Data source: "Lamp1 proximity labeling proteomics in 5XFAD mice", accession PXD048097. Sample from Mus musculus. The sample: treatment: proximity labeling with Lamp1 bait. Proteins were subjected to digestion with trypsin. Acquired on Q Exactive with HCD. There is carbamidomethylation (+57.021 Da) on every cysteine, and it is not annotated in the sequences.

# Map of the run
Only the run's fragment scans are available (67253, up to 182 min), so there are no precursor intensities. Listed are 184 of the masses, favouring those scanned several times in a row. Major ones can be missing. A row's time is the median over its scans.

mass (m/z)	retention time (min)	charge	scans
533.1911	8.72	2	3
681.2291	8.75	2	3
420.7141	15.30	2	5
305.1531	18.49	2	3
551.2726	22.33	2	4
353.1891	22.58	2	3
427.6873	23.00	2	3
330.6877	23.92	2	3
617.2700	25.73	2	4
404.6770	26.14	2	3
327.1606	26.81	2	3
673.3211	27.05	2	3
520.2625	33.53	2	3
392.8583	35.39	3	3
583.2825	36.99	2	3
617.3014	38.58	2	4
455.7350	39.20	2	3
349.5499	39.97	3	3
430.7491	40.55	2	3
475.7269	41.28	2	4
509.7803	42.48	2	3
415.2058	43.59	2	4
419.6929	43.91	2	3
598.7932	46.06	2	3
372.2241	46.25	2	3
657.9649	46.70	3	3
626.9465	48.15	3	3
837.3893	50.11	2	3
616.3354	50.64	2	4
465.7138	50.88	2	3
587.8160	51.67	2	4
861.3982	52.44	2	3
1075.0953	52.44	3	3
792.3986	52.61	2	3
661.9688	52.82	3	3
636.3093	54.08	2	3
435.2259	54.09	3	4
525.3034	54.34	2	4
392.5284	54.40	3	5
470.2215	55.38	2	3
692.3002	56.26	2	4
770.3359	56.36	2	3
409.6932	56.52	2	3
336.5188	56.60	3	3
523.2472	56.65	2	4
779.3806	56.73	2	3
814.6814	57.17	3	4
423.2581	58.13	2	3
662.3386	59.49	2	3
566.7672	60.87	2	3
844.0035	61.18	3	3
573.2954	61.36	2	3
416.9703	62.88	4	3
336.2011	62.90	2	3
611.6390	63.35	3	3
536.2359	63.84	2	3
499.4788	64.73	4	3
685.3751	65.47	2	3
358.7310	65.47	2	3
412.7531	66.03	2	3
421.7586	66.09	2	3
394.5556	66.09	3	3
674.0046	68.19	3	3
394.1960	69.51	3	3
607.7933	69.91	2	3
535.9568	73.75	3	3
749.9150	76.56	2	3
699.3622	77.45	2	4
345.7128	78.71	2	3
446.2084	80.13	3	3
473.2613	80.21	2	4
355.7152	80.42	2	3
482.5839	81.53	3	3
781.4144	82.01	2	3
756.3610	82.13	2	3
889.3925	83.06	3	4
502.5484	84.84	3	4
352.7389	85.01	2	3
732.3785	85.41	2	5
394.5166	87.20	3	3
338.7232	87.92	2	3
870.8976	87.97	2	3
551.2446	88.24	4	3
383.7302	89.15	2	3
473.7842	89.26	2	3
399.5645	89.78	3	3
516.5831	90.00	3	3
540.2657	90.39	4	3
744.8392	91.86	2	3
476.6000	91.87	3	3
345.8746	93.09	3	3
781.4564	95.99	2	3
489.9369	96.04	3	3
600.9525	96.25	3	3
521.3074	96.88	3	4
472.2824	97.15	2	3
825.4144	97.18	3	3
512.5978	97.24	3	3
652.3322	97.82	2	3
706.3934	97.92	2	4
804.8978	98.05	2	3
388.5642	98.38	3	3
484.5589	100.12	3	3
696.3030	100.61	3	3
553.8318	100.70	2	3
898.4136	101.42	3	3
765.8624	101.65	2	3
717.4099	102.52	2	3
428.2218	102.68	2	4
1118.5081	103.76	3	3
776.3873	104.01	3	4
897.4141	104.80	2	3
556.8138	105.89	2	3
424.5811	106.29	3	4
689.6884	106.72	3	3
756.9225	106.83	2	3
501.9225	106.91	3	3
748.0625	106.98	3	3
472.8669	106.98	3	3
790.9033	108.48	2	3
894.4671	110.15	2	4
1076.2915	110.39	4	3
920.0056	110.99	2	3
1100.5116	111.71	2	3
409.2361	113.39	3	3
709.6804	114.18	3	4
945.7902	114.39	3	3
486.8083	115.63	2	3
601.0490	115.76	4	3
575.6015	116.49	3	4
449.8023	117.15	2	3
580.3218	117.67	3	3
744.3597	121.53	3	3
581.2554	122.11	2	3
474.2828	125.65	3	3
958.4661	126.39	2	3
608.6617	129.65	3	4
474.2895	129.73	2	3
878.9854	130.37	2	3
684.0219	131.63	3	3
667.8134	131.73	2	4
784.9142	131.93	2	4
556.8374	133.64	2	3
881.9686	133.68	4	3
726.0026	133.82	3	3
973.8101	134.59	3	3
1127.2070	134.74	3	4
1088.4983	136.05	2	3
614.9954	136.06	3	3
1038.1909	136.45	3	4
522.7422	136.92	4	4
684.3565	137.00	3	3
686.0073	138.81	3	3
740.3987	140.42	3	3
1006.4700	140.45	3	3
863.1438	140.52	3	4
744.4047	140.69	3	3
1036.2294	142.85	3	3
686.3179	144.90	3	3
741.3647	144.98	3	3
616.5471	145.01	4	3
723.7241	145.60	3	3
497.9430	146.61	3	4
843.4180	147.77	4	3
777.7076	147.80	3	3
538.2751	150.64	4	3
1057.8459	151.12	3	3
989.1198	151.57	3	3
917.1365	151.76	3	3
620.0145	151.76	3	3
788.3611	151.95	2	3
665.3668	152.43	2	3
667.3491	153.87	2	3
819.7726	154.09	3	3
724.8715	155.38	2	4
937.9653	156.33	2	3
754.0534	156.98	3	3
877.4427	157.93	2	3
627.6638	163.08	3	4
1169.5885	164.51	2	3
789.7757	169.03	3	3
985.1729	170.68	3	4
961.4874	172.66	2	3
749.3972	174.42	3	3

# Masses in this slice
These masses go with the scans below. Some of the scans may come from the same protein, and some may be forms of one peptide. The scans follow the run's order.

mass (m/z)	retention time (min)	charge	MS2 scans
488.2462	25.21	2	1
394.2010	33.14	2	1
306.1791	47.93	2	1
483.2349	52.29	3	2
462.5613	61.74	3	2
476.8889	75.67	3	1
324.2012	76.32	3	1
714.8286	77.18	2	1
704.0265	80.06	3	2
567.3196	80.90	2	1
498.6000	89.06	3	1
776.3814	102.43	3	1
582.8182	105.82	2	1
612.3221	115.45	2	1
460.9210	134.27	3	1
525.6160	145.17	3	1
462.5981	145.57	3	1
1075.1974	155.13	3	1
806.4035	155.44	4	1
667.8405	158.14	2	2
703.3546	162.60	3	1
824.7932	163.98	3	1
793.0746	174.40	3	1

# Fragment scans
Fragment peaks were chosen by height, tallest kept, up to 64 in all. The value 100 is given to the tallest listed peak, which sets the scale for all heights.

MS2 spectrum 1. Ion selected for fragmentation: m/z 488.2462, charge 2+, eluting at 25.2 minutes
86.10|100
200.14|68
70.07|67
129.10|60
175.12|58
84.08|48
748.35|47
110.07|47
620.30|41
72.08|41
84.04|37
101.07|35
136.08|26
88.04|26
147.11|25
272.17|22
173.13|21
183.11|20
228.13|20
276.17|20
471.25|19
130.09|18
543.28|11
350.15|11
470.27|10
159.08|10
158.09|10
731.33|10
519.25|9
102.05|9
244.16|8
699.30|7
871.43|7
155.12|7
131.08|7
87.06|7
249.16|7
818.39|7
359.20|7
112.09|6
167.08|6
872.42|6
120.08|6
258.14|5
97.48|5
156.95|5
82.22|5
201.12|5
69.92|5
Interpretation: NLQTNETR
How sure: 98%
Fragment matches: Imm-E-H2O (84.04), Imm-L/I (86.10), a_1 (87.06), Imm-Q (101.07), Imm-E (102.05), Imm-R-NH3 (112.09), y_1-NH3 (158.09), y_1 (175.12), a_2 (200.14), b_2 (228.13), y_2 (276.17), y_4 (519.25), y_5 (620.30), y_6-NH3 (731.33), y_6 (748.35)

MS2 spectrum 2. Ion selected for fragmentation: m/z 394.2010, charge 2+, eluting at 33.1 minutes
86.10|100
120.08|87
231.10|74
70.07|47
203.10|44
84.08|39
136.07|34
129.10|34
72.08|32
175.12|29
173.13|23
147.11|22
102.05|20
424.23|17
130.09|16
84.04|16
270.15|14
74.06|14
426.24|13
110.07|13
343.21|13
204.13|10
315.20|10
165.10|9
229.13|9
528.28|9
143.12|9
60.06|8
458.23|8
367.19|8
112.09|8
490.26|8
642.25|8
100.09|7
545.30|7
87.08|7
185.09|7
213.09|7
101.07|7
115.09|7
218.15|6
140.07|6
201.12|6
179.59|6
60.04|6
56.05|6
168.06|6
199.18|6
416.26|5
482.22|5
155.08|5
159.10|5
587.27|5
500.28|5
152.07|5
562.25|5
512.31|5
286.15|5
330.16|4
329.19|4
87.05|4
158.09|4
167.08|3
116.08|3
Interpretation: SIEDPAR
How sure: 40%
Other contenders: ISEDPAR (confidence 35%)
Fragment matches (best match): a_1 (60.04), Imm-P (70.07), Imm-E-H2O (84.04), Imm-L/I (86.10), Imm-E (102.05), Imm-R-NH3 (112.09), y_1-NH3 (158.09), a_2 (173.13), y_1 (175.12), b_2 (201.12), y_2-NH3 (229.13), b_3 (330.16), y_3 (343.21), y_4 (458.23), y_5 (587.27)

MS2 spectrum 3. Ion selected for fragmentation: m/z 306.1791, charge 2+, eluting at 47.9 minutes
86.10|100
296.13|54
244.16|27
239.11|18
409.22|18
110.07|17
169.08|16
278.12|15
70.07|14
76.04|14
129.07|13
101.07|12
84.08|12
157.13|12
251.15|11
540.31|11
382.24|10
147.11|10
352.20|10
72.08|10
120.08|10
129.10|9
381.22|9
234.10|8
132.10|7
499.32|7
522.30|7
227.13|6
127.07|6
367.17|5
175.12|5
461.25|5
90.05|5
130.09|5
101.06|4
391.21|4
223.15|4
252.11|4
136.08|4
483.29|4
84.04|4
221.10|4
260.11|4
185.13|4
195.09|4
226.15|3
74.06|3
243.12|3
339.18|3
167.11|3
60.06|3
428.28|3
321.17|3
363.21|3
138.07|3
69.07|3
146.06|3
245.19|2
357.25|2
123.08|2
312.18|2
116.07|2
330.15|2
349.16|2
Interpretation: AAGAPPK
How sure: 80%
Other contenders: AGAAPPK (confidence 5%)
Fragment matches (best match): Imm-P (70.07), Imm-K-NH3 (84.08), y_1-H2O (129.10), y_1-NH3 (130.09), y_1 (147.11), y_2-H2O (226.15), y_2 (244.16), y_6 (540.31)

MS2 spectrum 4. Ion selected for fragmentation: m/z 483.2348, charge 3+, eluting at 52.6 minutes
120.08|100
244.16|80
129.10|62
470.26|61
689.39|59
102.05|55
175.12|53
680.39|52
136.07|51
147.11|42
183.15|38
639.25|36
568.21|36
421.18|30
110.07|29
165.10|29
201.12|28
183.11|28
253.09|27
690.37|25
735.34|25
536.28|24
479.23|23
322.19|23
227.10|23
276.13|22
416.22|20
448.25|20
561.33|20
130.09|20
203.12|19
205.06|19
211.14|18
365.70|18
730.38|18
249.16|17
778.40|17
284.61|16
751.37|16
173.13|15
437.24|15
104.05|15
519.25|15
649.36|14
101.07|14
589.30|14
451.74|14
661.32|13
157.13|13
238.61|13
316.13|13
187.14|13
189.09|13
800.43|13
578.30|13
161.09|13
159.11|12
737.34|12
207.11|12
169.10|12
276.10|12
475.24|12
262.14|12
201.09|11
Interpretation: DHPAM[+15.9949]AEPLPEPK
How sure: 99%
Fragment matches: Imm-E (102.05), Imm-M (104.05), Imm-H (110.07), y_1-H2O (129.10), y_1-NH3 (130.09), y_1 (147.11), y_2 (244.16), b_2 (253.09), b_5^2+ (284.61), PAM[+15.9949] internal (316.13), b_4 (421.18), y_4 (470.26), b_5 (568.21), y_11-H2O^2+ (589.30), b_6 (639.25), y_6 (680.39)

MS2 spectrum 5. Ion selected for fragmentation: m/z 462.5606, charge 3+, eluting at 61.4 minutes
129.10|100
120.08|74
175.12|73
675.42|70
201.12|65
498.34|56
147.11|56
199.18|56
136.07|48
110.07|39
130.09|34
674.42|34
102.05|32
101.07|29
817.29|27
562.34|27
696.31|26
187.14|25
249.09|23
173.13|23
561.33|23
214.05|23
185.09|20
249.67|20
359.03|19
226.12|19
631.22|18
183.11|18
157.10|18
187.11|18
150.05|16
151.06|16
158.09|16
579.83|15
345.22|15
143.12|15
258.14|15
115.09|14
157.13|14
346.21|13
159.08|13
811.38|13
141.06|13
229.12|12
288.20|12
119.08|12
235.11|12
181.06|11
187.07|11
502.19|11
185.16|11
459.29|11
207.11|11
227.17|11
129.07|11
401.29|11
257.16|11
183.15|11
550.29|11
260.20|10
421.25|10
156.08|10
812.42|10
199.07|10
Interpretation: DRDDEEGAPLLR
How sure: 99%
Fragment matches: Imm-E (102.05), y_1-NH3 (158.09), y_1 (175.12), y_4^2+ (249.67), y_2 (288.20), y_3 (401.29), y_4 (498.34), b_4 (502.19), b_5 (631.22), b_7 (817.29)

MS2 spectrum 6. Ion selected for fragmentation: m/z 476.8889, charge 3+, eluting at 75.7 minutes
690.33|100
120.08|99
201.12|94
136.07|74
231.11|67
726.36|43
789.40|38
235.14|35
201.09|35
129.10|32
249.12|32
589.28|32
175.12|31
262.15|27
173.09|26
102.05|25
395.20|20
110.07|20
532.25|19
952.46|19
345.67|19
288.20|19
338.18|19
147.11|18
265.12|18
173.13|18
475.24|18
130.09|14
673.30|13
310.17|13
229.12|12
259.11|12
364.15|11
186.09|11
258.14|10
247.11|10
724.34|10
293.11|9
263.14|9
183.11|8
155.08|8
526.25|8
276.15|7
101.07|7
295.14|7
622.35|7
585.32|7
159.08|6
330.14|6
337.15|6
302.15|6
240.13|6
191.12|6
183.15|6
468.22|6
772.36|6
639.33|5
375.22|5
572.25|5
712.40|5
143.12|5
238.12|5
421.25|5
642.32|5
Interpretation: EFAEYVTNHYR
How sure: 99%
Fragment matches: a_1 (102.05), Imm-H (110.07), Imm-F (120.08), Imm-Y (136.07), AE-CO internal (173.09), VT-CO internal (173.13), y_1 (175.12), VT-H2O internal (183.11), AE internal (201.09), VT internal (201.12), YV-CO internal (235.14), y_3^2+ (238.12), a_2 (249.12), b_2-H2O (259.11), YV internal (263.14), EY-CO internal (265.12), EY internal (293.11), y_4^2+ (295.14), b_3-H2O (330.14), y_5-NH3^2+ (337.15), y_2 (338.18), y_5^2+ (345.67), AEY internal (364.15), y_6^2+ (395.20), y_7-NH3^2+ (468.22), y_3 (475.24), y_8-H2O^2+ (532.25), y_4-NH3 (572.25), y_4 (589.28), y_5-NH3 (673.30), y_5 (690.33), y_6-NH3 (772.36), y_6 (789.40), y_7 (952.46)

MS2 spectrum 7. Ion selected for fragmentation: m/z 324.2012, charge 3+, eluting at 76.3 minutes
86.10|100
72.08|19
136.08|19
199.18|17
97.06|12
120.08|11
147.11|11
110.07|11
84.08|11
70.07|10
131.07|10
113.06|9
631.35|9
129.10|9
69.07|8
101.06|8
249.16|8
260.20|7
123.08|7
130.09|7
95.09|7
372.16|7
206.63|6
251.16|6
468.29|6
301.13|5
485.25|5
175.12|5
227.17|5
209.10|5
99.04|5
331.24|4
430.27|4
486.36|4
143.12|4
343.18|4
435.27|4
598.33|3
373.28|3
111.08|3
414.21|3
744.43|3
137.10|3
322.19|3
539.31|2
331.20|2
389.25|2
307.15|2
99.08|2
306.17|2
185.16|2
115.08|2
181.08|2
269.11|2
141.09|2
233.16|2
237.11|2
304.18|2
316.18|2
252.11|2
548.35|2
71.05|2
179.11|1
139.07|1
Interpretation: LLLQNELK
How sure: 90%
Fragment matches: Imm-K-NH3 (84.08), Imm-L/I (86.10), y_1-H2O (129.10), y_1-NH3 (130.09), y_1 (147.11), a_2 (199.18), b_2 (227.17), y_2 (260.20)

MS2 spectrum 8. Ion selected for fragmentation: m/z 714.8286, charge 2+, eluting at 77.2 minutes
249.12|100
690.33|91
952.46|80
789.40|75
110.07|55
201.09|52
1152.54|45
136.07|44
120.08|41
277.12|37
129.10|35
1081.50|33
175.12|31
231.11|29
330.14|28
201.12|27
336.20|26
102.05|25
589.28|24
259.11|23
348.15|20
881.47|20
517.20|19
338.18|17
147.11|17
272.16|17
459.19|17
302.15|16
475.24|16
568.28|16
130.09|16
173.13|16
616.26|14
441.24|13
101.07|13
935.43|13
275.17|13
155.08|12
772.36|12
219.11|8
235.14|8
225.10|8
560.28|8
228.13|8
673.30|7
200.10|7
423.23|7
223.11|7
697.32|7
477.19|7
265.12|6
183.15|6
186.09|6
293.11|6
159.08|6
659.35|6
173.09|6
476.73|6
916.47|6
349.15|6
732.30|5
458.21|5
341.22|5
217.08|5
Same neutral mass as scan 6, in a different charge state, but 2 min later. The peaks in common include scan 6's y_1, y_2, y_3, y_4, y_5, y_6 and y_7.
Interpretation: EFAEYVTNHYR
How sure: 99%
Fragment matches: a_1 (102.05), Imm-H (110.07), Imm-F (120.08), Imm-Y (136.07), AE-CO internal (173.09), VT-CO internal (173.13), y_1 (175.12), AE internal (201.09), VT internal (201.12), FA internal (219.11), a_2 (249.12), b_2-H2O (259.11), EY-CO internal (265.12), b_2 (277.12), EY internal (293.11), b_3-H2O (330.14), y_2 (338.18), b_3 (348.15), y_3-NH3 (458.21), b_4-H2O (459.19), y_3 (475.24), y_7^2+ (476.73), b_4 (477.19), y_4 (589.28), y_5-NH3 (673.30), y_5 (690.33), y_6-NH3 (772.36), y_6 (789.40), y_7-NH3 (935.43), y_7 (952.46), y_8 (1081.50), y_9 (1152.54)

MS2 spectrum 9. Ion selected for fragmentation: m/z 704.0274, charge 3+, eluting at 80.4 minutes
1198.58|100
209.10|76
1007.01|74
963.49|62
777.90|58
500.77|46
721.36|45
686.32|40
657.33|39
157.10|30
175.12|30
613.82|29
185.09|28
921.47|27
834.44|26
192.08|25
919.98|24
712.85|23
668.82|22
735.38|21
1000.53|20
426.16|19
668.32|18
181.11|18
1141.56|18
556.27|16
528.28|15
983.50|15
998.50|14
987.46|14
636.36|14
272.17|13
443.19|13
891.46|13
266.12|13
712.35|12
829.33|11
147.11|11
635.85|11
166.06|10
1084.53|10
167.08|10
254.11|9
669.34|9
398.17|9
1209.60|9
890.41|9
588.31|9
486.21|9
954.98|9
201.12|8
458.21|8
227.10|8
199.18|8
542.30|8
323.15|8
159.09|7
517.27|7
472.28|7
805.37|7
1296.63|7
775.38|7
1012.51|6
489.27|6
Interpretation: PSSGNLLQSPEPSYGPARPR
How sure: 99%
Fragment matches: a_2 (157.10), b_2-H2O (167.08), y_1 (175.12), b_2 (185.09), PE internal (227.10), b_3-H2O (254.11), y_2 (272.17), b_5-NH3 (426.16), b_5 (443.19), y_9^2+ (500.77), a_6 (528.28), b_6 (556.27), y_11^2+ (613.82), y_6-NH3 (636.36), y_12^2+ (657.33), y_13-H2O^2+ (712.35), y_13-NH3^2+ (712.85), y_13^2+ (721.36), y_14^2+ (777.90), y_15^2+ (834.44), y_16^2+ (891.46), y_17^2+ (919.98), y_18-NH3^2+ (954.98), y_18^2+ (963.49), y_9-NH3 (983.50), y_19-NH3^2+ (998.50), y_9 (1000.53), y_19^2+ (1007.01), y_11-NH3 (1209.60), y_12-NH3 (1296.63)

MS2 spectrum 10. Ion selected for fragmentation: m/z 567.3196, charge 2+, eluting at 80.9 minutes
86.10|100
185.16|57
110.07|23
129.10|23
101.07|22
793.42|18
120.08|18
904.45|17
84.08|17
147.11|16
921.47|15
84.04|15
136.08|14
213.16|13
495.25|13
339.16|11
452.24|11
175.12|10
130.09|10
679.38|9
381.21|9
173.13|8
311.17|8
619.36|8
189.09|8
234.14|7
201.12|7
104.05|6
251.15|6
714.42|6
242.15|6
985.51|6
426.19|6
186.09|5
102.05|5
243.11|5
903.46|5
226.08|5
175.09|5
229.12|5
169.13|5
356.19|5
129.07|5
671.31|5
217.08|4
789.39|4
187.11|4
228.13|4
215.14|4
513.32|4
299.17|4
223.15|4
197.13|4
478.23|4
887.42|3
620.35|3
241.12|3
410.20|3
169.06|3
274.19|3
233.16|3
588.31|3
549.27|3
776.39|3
Interpretation: VIQNLANFSK
How sure: 99%
Fragment matches: Imm-Q-NH3 (84.04), Imm-K-NH3 (84.08), Imm-L/I (86.10), Imm-Q (101.07), Imm-F (120.08), y_1-H2O (129.10), y_1-NH3 (130.09), y_1 (147.11), a_2 (185.16), AN internal (186.09), b_2 (213.16), NL internal (228.13), y_2 (234.14), IQ internal (242.15), QN internal (243.11), NLA internal (299.17), IQN internal (356.19), y_3 (381.21), y_8-H2O^2+ (452.24), y_4-NH3 (478.23), y_4 (495.25), y_5-NH3 (549.27), y_6 (679.38), y_7-NH3 (776.39), y_7 (793.42), y_8-H2O (903.46), y_8-NH3 (904.45), y_8 (921.47)

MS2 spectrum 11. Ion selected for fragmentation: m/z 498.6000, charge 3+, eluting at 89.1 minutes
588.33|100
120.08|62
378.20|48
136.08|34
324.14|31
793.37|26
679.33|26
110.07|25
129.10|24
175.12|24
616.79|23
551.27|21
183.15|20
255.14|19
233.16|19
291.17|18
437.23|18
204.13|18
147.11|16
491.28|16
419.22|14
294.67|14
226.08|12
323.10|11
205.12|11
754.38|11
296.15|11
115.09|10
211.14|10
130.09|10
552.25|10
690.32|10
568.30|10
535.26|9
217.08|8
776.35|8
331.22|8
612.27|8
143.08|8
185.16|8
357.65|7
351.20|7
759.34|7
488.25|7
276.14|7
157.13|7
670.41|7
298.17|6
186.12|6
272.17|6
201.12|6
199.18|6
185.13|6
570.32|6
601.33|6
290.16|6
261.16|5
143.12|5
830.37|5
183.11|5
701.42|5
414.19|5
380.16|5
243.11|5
Interpretation: HWLNQNLPISSGK
How sure: 99%
Fragment matches: Imm-H (110.07), y_1-H2O (129.10), y_1-NH3 (130.09), y_1 (147.11), IS-H2O internal (183.11), LP-CO internal (183.15), y_2-H2O (186.12), IS internal (201.12), y_2 (204.13), LP internal (211.14), NQ internal (243.11), b_4^2+ (276.14), y_3 (291.17), y_6^2+ (294.67), a_2 (296.15), PIS internal (298.17), b_2 (324.14), y_4 (378.20), b_3-H2O (419.22), b_3 (437.23), y_5 (491.28), b_4 (551.27), y_6-H2O (570.32), y_6 (588.33), b_5 (679.33), y_7 (701.42), b_6-NH3 (776.35), b_6 (793.37)

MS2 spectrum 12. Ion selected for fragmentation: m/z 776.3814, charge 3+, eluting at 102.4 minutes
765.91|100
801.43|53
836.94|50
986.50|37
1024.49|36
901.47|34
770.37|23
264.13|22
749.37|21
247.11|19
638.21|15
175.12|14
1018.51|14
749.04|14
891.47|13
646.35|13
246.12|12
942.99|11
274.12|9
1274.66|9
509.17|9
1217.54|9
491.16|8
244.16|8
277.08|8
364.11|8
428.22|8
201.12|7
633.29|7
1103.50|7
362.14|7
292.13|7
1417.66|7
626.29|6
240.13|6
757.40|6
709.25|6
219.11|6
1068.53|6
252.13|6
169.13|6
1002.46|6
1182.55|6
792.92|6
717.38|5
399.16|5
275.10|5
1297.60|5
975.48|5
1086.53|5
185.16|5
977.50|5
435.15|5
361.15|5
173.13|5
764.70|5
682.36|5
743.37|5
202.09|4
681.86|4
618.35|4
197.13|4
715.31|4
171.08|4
Interpretation: QYSM[+15.9949]EAAPAAPFRPSQGFLSR
How sure: 99%
Fragment matches: LS-CO internal (173.13), y_1 (175.12), LS internal (201.12), AAP internal (240.13), a_2 (264.13), b_2-H2O (274.12), b_2-NH3 (275.10), M[+15.9949]E internal (277.08), b_2 (292.13), b_3-H2O (361.15), b_3-NH3 (362.14), SM[+15.9949]E internal (364.11), SM[+15.9949]EA internal (435.15), b_4-NH3 (509.17), b_5-NH3 (638.21), y_11^2+ (646.35), y_12^2+ (681.86), y_12^2+ isotope (682.36), b_6-NH3 (709.25), y_13^2+ (717.38), y_14-NH3^2+ (757.40), y_14^2+ (765.91), parent-H2O^3+ (770.37), y_15-NH3^2+ (792.92), y_15^2+ (801.43), y_16^2+ (836.94), y_8 (891.47), y_17^2+ (901.47), y_19-CH4SO^2+ (986.50), y_19^2+ (1018.51), b_19-H2O^2+ (1024.49), y_11-NH3 (1274.66)

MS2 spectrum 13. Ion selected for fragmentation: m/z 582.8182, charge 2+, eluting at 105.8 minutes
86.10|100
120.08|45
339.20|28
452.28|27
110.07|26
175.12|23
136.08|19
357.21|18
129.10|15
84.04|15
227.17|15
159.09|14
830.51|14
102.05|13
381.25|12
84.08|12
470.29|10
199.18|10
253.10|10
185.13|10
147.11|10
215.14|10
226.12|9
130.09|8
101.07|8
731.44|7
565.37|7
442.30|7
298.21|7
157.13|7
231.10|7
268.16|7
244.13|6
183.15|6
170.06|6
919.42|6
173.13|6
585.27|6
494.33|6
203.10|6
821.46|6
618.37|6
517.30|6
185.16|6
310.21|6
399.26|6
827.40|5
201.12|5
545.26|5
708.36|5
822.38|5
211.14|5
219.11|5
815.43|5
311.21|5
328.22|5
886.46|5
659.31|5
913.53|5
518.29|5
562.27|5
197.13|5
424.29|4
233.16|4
Interpretation: TELLQLYER
How sure: 75%
Other contenders: WM[+15.9949]VIQTLTR with an M+1 precursor (confidence 5%)
Fragment matches (best match): Imm-E-H2O (84.04), Imm-L/I (86.10), Imm-Q (101.07), Imm-E (102.05), Imm-Y (136.08), y_1 (175.12), a_2 (203.10), b_2 (231.10), LQLY internal (518.29), y_5 (708.36), y_6 (821.46)

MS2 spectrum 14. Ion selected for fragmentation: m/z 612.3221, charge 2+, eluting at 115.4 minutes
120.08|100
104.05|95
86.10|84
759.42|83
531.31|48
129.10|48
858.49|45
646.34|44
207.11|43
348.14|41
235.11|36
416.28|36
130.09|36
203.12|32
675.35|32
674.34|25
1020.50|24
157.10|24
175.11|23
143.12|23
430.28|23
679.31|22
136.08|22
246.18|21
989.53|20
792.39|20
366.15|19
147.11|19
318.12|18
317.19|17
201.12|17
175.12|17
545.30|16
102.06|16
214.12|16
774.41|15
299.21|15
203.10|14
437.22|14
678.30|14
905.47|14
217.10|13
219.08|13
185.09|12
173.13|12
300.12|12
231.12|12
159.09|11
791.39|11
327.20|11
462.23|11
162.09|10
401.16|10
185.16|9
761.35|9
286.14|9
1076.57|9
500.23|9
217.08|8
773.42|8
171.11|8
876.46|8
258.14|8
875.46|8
Interpretation: FSNIDKSWVK
How sure: 70%
Fragment matches: Imm-L/I (86.10), Imm-F (120.08), y_1-H2O (129.10), y_1-NH3 (130.09), y_1 (147.11), Imm-W (159.09), a_2 (207.11), b_2-H2O (217.10), b_2 (235.11), y_2 (246.18), b_4 (462.23), b_7 (792.39), y_8 (989.53), y_9 (1076.57)

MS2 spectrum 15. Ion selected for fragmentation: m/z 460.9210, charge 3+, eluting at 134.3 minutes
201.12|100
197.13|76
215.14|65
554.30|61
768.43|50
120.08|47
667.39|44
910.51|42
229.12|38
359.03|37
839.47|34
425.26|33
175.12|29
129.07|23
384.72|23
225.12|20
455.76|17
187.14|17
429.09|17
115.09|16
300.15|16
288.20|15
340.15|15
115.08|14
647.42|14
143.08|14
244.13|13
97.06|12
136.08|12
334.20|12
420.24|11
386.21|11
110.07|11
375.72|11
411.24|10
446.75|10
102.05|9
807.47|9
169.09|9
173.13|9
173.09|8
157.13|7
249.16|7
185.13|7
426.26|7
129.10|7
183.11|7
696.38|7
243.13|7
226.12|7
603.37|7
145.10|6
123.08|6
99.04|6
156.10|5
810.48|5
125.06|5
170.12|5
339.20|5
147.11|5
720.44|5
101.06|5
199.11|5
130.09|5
Interpretation: EIDIAATLEHLR
How sure: 99%
Fragment matches: a_1 (102.05), Imm-H (110.07), AA-CO internal (115.09), AA internal (143.08), AT-CO internal (145.10), IA-CO internal (157.13), AT internal (173.09), y_1 (175.12), IA internal (185.13), ID-CO internal (201.12), a_2 (215.14), b_2-H2O (225.12), AAT-H2O internal (226.12), ID internal (229.12), b_2 (243.13), AAT internal (244.13), y_2 (288.20), DIA internal (300.15), y_5^2+ (334.20), b_3-H2O (340.15), y_6-H2O^2+ (375.72), y_6^2+ (384.72), y_7-H2O^2+ (411.24), y_7^2+ (420.24), y_3 (425.26), y_8-H2O^2+ (446.75), y_8^2+ (455.76), y_4 (554.30), y_5 (667.39), y_6 (768.43), y_7 (839.47), y_8 (910.51)

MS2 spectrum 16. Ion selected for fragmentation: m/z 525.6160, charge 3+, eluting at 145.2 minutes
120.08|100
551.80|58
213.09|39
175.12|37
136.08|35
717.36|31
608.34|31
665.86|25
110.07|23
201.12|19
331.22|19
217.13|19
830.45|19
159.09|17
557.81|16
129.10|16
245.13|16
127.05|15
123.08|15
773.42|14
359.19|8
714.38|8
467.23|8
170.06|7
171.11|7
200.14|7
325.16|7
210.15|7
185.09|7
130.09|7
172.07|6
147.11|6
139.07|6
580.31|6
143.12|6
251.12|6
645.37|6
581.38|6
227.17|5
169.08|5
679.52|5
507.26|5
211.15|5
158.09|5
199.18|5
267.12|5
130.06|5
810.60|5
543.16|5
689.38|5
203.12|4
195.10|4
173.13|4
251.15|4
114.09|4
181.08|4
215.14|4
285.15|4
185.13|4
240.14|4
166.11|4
Interpretation: FPDLPFVALEDRR
How sure: 99%
Fragment matches: Imm-F (120.08), VA-CO internal (143.12), y_1-NH3 (158.09), y_2^2+ (166.11), VA internal (171.11), y_1 (175.12), PD-CO internal (185.09), AL internal (185.13), LP internal (211.15), PD internal (213.09), a_2 (217.13), b_2 (245.13), y_2 (331.22), y_9^2+ (551.80), y_10^2+ (608.34), y_11^2+ (665.86), y_12^2+ (714.38), b_6 (717.36)

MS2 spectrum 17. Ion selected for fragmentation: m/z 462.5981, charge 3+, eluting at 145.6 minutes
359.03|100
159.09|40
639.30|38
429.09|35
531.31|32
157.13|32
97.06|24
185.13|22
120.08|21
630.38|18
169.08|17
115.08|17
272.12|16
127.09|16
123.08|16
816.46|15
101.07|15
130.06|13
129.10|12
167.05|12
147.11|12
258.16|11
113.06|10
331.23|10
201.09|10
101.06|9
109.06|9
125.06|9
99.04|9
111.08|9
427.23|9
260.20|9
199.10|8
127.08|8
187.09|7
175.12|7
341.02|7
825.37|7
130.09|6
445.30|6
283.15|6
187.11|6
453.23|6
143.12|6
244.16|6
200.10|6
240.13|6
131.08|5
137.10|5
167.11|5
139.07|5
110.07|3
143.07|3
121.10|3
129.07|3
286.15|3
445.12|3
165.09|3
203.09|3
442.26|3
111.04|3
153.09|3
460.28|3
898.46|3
Interpretation: ALVSAQWVAEALK
How sure: 99%
Fragment matches: Imm-Q (101.07), y_1-H2O (129.10), y_1-NH3 (130.09), y_1 (147.11), a_2 (157.13), Imm-W (159.09), b_2 (185.13), y_2 (260.20), AEA internal (272.12), y_3 (331.23), b_5 (442.26), y_4 (460.28), y_5 (531.31), y_6 (630.38), y_7 (816.46)

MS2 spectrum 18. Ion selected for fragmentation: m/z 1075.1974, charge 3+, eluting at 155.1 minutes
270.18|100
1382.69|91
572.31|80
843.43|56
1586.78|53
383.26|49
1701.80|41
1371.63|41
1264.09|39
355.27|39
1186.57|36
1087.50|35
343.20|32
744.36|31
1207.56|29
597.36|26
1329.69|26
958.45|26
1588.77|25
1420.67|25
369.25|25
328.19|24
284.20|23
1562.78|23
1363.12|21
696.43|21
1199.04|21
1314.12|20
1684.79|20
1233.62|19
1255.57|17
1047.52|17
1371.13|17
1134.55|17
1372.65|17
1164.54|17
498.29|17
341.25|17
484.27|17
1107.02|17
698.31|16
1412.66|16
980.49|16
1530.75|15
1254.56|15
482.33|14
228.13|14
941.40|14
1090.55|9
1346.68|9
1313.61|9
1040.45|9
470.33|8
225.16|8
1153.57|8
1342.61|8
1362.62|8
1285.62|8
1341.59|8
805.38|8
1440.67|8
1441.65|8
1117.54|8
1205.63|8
Interpretation: VGIIVDVLSDTASNHN[+0.9840]GFPVVEDVGDTQPAR with an M+1 precursor
How sure: 90%
Fragment matches: b_3 (270.18), GII internal (284.20), IVD internal (328.19), y_3 (343.20), a_4 (355.27), b_4 (383.26), b_5 (482.33), y_5 (572.31), b_6 (597.36), b_7 (696.43), y_7 (744.36), y_8 (843.43), y_9 (958.45), y_10 (1087.50), y_11 (1186.57), y_23-NH3^2+ (1199.04), y_23^2+ (1207.56), y_24-NH3^2+ (1255.57), y_24^2+ (1264.09), y_12 (1285.62), y_25^2+ (1313.61), y_25^2+ isotope (1314.12), y_26-NH3^2+ (1362.62), y_26-NH3^2+ isotope (1363.12), y_26^2+ (1371.13), y_26^2+ isotope (1371.63), y_13 (1382.69), y_27^2+ (1420.67), y_15 (1586.78), y_16-NH3 (1684.79), y_16 (1701.80)

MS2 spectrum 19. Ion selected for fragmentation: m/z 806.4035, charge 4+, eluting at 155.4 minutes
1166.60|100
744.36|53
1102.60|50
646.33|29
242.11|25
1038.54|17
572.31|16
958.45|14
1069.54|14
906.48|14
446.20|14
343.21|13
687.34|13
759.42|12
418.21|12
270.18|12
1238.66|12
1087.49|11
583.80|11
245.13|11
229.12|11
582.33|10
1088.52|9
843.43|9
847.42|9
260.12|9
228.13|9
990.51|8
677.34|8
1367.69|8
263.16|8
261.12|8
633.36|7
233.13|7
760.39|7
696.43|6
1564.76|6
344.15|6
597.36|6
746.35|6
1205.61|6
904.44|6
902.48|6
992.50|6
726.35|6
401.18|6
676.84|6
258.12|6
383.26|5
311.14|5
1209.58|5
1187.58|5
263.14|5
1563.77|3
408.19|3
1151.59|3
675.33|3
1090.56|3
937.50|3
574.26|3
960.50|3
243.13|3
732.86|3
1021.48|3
Interpretation: VGIIVDVLSDTASNHN[+0.9840]GFPVVEDVGDTQPAR
How sure: 70%
Other contenders: VGIIVDVLSDTASN[+0.9840]HNGFPVVEDVGDTQPAR (confidence 20%)
Fragment matches (best match): TAS-H2O internal (242.11), TAS internal (260.12), b_3 (270.18), y_3 (343.21), VED internal (344.15), b_4 (383.26), y_5 (572.31), b_6 (597.36), y_6 (687.34), b_7 (696.43), y_7-H2O (726.35), y_7 (744.36), y_8 (843.43), b_17^2+ (847.42), y_9 (958.45), y_10 (1087.49), b_14-NH3 (1367.69)

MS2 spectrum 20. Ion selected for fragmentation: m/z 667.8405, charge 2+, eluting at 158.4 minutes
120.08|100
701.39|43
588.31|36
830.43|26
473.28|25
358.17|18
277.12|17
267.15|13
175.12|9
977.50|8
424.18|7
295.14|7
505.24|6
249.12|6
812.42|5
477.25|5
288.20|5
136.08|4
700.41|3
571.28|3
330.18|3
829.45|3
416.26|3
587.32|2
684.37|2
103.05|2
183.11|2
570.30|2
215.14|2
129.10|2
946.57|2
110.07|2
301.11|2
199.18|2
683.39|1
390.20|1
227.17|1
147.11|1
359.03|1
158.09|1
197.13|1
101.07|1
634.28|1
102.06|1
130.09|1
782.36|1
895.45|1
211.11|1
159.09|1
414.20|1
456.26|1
Interpretation: EFDIEREQLR
How sure: 85%
Other contenders: EFIDEREQLR (confidence 10%)
Fragment matches (best match): Imm-Q (101.07), a_1 (102.06), Imm-F (120.08), y_1-NH3 (158.09), y_1 (175.12), a_2 (249.12), b_2 (277.12), y_2 (288.20), y_3 (416.26), y_5-H2O (683.39), y_5-NH3 (684.37), y_6-H2O (812.42), y_6 (830.43)

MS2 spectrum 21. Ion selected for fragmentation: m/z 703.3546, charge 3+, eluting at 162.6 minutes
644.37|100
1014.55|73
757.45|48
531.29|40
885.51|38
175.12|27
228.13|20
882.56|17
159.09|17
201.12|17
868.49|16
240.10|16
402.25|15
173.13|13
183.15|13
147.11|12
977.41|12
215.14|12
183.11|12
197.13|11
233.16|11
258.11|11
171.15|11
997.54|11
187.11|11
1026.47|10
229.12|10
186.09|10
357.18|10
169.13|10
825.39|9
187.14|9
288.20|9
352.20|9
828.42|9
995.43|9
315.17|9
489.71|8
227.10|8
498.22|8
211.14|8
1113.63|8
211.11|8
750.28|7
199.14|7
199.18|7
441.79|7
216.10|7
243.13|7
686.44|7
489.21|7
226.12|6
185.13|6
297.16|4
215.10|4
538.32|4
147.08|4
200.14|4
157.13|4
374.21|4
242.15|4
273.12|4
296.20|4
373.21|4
Interpretation: INSCFSANTVEQIIENLR
How sure: 99%
Fragment matches: TV-CO internal (173.13), y_1 (175.12), TV-H2O internal (183.11), AN internal (186.09), a_2 (200.14), TV internal (201.12), b_2-NH3 (211.11), IE-CO internal (215.14), NT internal (216.10), b_2 (228.13), VE internal (229.12), EQ-H2O internal (240.10), QI internal (242.15), IE internal (243.13), EQ internal (258.11), SAN internal (273.12), y_2 (288.20), b_3-H2O (297.16), b_3 (315.17), VEQ internal (357.18), y_3 (402.25), y_4 (531.29), y_5 (644.37), y_6 (757.45), y_7-NH3 (868.49), y_7 (885.51), b_9-H2O (977.41), b_9 (995.43), y_8-NH3 (997.54), y_8 (1014.55), y_9 (1113.63)

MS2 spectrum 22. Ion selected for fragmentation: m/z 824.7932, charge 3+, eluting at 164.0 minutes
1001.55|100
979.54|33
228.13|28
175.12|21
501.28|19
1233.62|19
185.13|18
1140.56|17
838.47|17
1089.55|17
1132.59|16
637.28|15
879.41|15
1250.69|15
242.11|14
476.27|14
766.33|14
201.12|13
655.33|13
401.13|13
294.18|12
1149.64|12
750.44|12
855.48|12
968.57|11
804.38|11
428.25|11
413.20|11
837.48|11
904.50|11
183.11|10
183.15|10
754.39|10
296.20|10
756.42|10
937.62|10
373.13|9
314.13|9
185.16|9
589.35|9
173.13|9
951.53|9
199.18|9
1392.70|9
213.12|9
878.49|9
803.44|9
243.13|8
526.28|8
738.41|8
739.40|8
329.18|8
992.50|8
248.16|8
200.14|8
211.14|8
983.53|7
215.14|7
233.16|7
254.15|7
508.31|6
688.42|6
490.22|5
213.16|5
Interpretation: LNTSIQVVLLSATMPTDVLEVTK
How sure: 99%
Fragment matches: SI-CO internal (173.13), SI-H2O internal (183.11), VL-CO internal (185.16), a_2 (200.14), SI internal (201.12), VL internal (213.16), LE-CO internal (215.14), b_2 (228.13), LE internal (243.13), y_2 (248.16), PTD internal (314.13), b_3 (329.18), PTDV internal (413.20), SIQV internal (428.25), y_4 (476.27), y_9^2+ (501.28), PTDVL internal (526.28), y_5 (589.35), PTDVLE internal (655.33), y_6 (688.42), b_7-H2O (738.41), b_7-NH3 (739.40), b_7 (756.42), y_7 (803.44), b_8-H2O (837.48), b_8-NH3 (838.47), b_8 (855.48), y_8 (904.50), b_9 (968.57), y_9-H2O (983.53), y_9 (1001.55), y_10 (1132.59), y_11 (1233.62)

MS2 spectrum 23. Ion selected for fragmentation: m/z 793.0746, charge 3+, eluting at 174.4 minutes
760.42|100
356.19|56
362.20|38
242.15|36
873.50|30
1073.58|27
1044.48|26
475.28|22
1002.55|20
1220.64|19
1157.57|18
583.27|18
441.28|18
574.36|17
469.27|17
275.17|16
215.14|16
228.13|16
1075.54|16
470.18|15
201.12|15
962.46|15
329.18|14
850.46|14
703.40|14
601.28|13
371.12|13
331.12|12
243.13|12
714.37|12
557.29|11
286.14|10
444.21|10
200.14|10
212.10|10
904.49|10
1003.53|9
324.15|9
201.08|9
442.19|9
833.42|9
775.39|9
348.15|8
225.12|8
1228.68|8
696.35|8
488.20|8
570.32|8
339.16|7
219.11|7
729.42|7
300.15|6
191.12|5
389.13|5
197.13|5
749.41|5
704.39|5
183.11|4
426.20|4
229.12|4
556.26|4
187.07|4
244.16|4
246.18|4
Interpretation: ESGDVLLSGADIFAELGEVISGAK
How sure: 99%
Fragment matches: AD internal (187.07), FA-CO internal (191.12), y_2-H2O (200.14), AE internal (201.08), y_2-NH3 (201.12), EL-CO internal (215.14), FA internal (219.11), EL-H2O internal (225.12), DI internal (229.12), EL internal (243.13), y_3 (275.17), GEV internal (286.14), LSGA internal (329.18), SGAD internal (331.12), FAE internal (348.15), y_4 (362.20), b_4-H2O (371.12), b_4 (389.13), b_5-H2O (470.18), y_5 (475.28), b_5 (488.20), y_6 (574.36), b_6-H2O (583.27), b_6 (601.28), b_7-H2O (696.35), y_7 (703.40), b_7 (714.37), y_8 (760.42), y_9 (873.50), y_10 (1002.55), b_11 (1044.48), y_11 (1073.58), b_12 (1157.57), y_12 (1220.64)

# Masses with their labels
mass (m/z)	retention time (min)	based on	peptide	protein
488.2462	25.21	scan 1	NLQTNETR	Ptprn2
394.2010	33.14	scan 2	SIEDPAR (only a guess)	Eml2, if the peptide is right
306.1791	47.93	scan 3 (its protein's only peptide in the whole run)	AAGAPPK (uncertain)	Os9, if the peptide is right (rests on one peptide)
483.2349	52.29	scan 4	DHPAM[+15.9949]AEPLPEPK	Syngap1
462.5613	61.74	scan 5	DRDDEEGAPLLR	Clcn7
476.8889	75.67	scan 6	EFAEYVTNHYR	Syngap1
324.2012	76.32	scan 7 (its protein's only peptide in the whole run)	LLLQNELK	Rock1 (rests on one peptide)
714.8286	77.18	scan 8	EFAEYVTNHYR	Syngap1
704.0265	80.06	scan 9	PSSGNLLQSPEPSYGPARPR	Syngap1
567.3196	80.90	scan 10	VIQNLANFSK	Syngap1
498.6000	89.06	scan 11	HWLNQNLPISSGK	Mpst
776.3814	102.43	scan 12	QYSM[+15.9949]EAAPAAPFRPSQGFLSR	Syngap1
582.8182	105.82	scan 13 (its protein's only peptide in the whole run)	TELLQLYER (uncertain)	Smg6, if the peptide is right (rests on one peptide)
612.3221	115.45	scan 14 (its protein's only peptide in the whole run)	FSNIDKSWVK (uncertain)	Dnah5, if the peptide is right (rests on one peptide)
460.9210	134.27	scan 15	EIDIAATLEHLR	Ptprn2
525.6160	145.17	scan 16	FPDLPFVALEDRR	Nt5m
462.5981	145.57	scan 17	ALVSAQWVAEALK	Mpst
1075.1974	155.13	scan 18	VGIIVDVLSDTASNHN[+0.9840]GFPVVEDVGDTQPAR with an M+1 precursor	Clcn7
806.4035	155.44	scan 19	VGIIVDVLSDTASNHN[+0.9840]GFPVVEDVGDTQPAR (uncertain)	Clcn7
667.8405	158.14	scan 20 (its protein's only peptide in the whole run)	EFDIEREQLR	Cttnbp2nl (rests on one peptide)
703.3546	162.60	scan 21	INSCFSANTVEQIIENLR	Hibch
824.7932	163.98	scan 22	LNTSIQVVLLSATMPTDVLEVTK	Eif4a2
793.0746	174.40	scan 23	ESGDVLLSGADIFAELGEVISGAK	Crym

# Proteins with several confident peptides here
- Scans 1 and 15: 2 peptides of Receptor-type tyrosine-protein phosphatase N2 (Ptprn2, P80560). These scans cover residues 880-887 and 957-968 of its 1001 residues.
- Scans 4, 6, 8, 9, 10 and 12: 5 peptides of Ras/Rap GTPase-activating protein SynGAP (Syngap1, F6SEU4). These scans cover residues 115-135, 419-429, 629-638, 1083-1102 and 1273-1285 of its 1340 residues.
- Scans 5, 18 and 19: 2 peptides of H(+)/Cl(-) exchange transporter 7 (Clcn7, O70496). These scans cover residues 14-25 and 642-672 of its 803 residues.
- Scans 11 and 17: 2 peptides of 3-mercaptopyruvate sulfurtransferase (Mpst, Q99J99). These scans cover residues 9-21 and 134-146 of its 297 residues.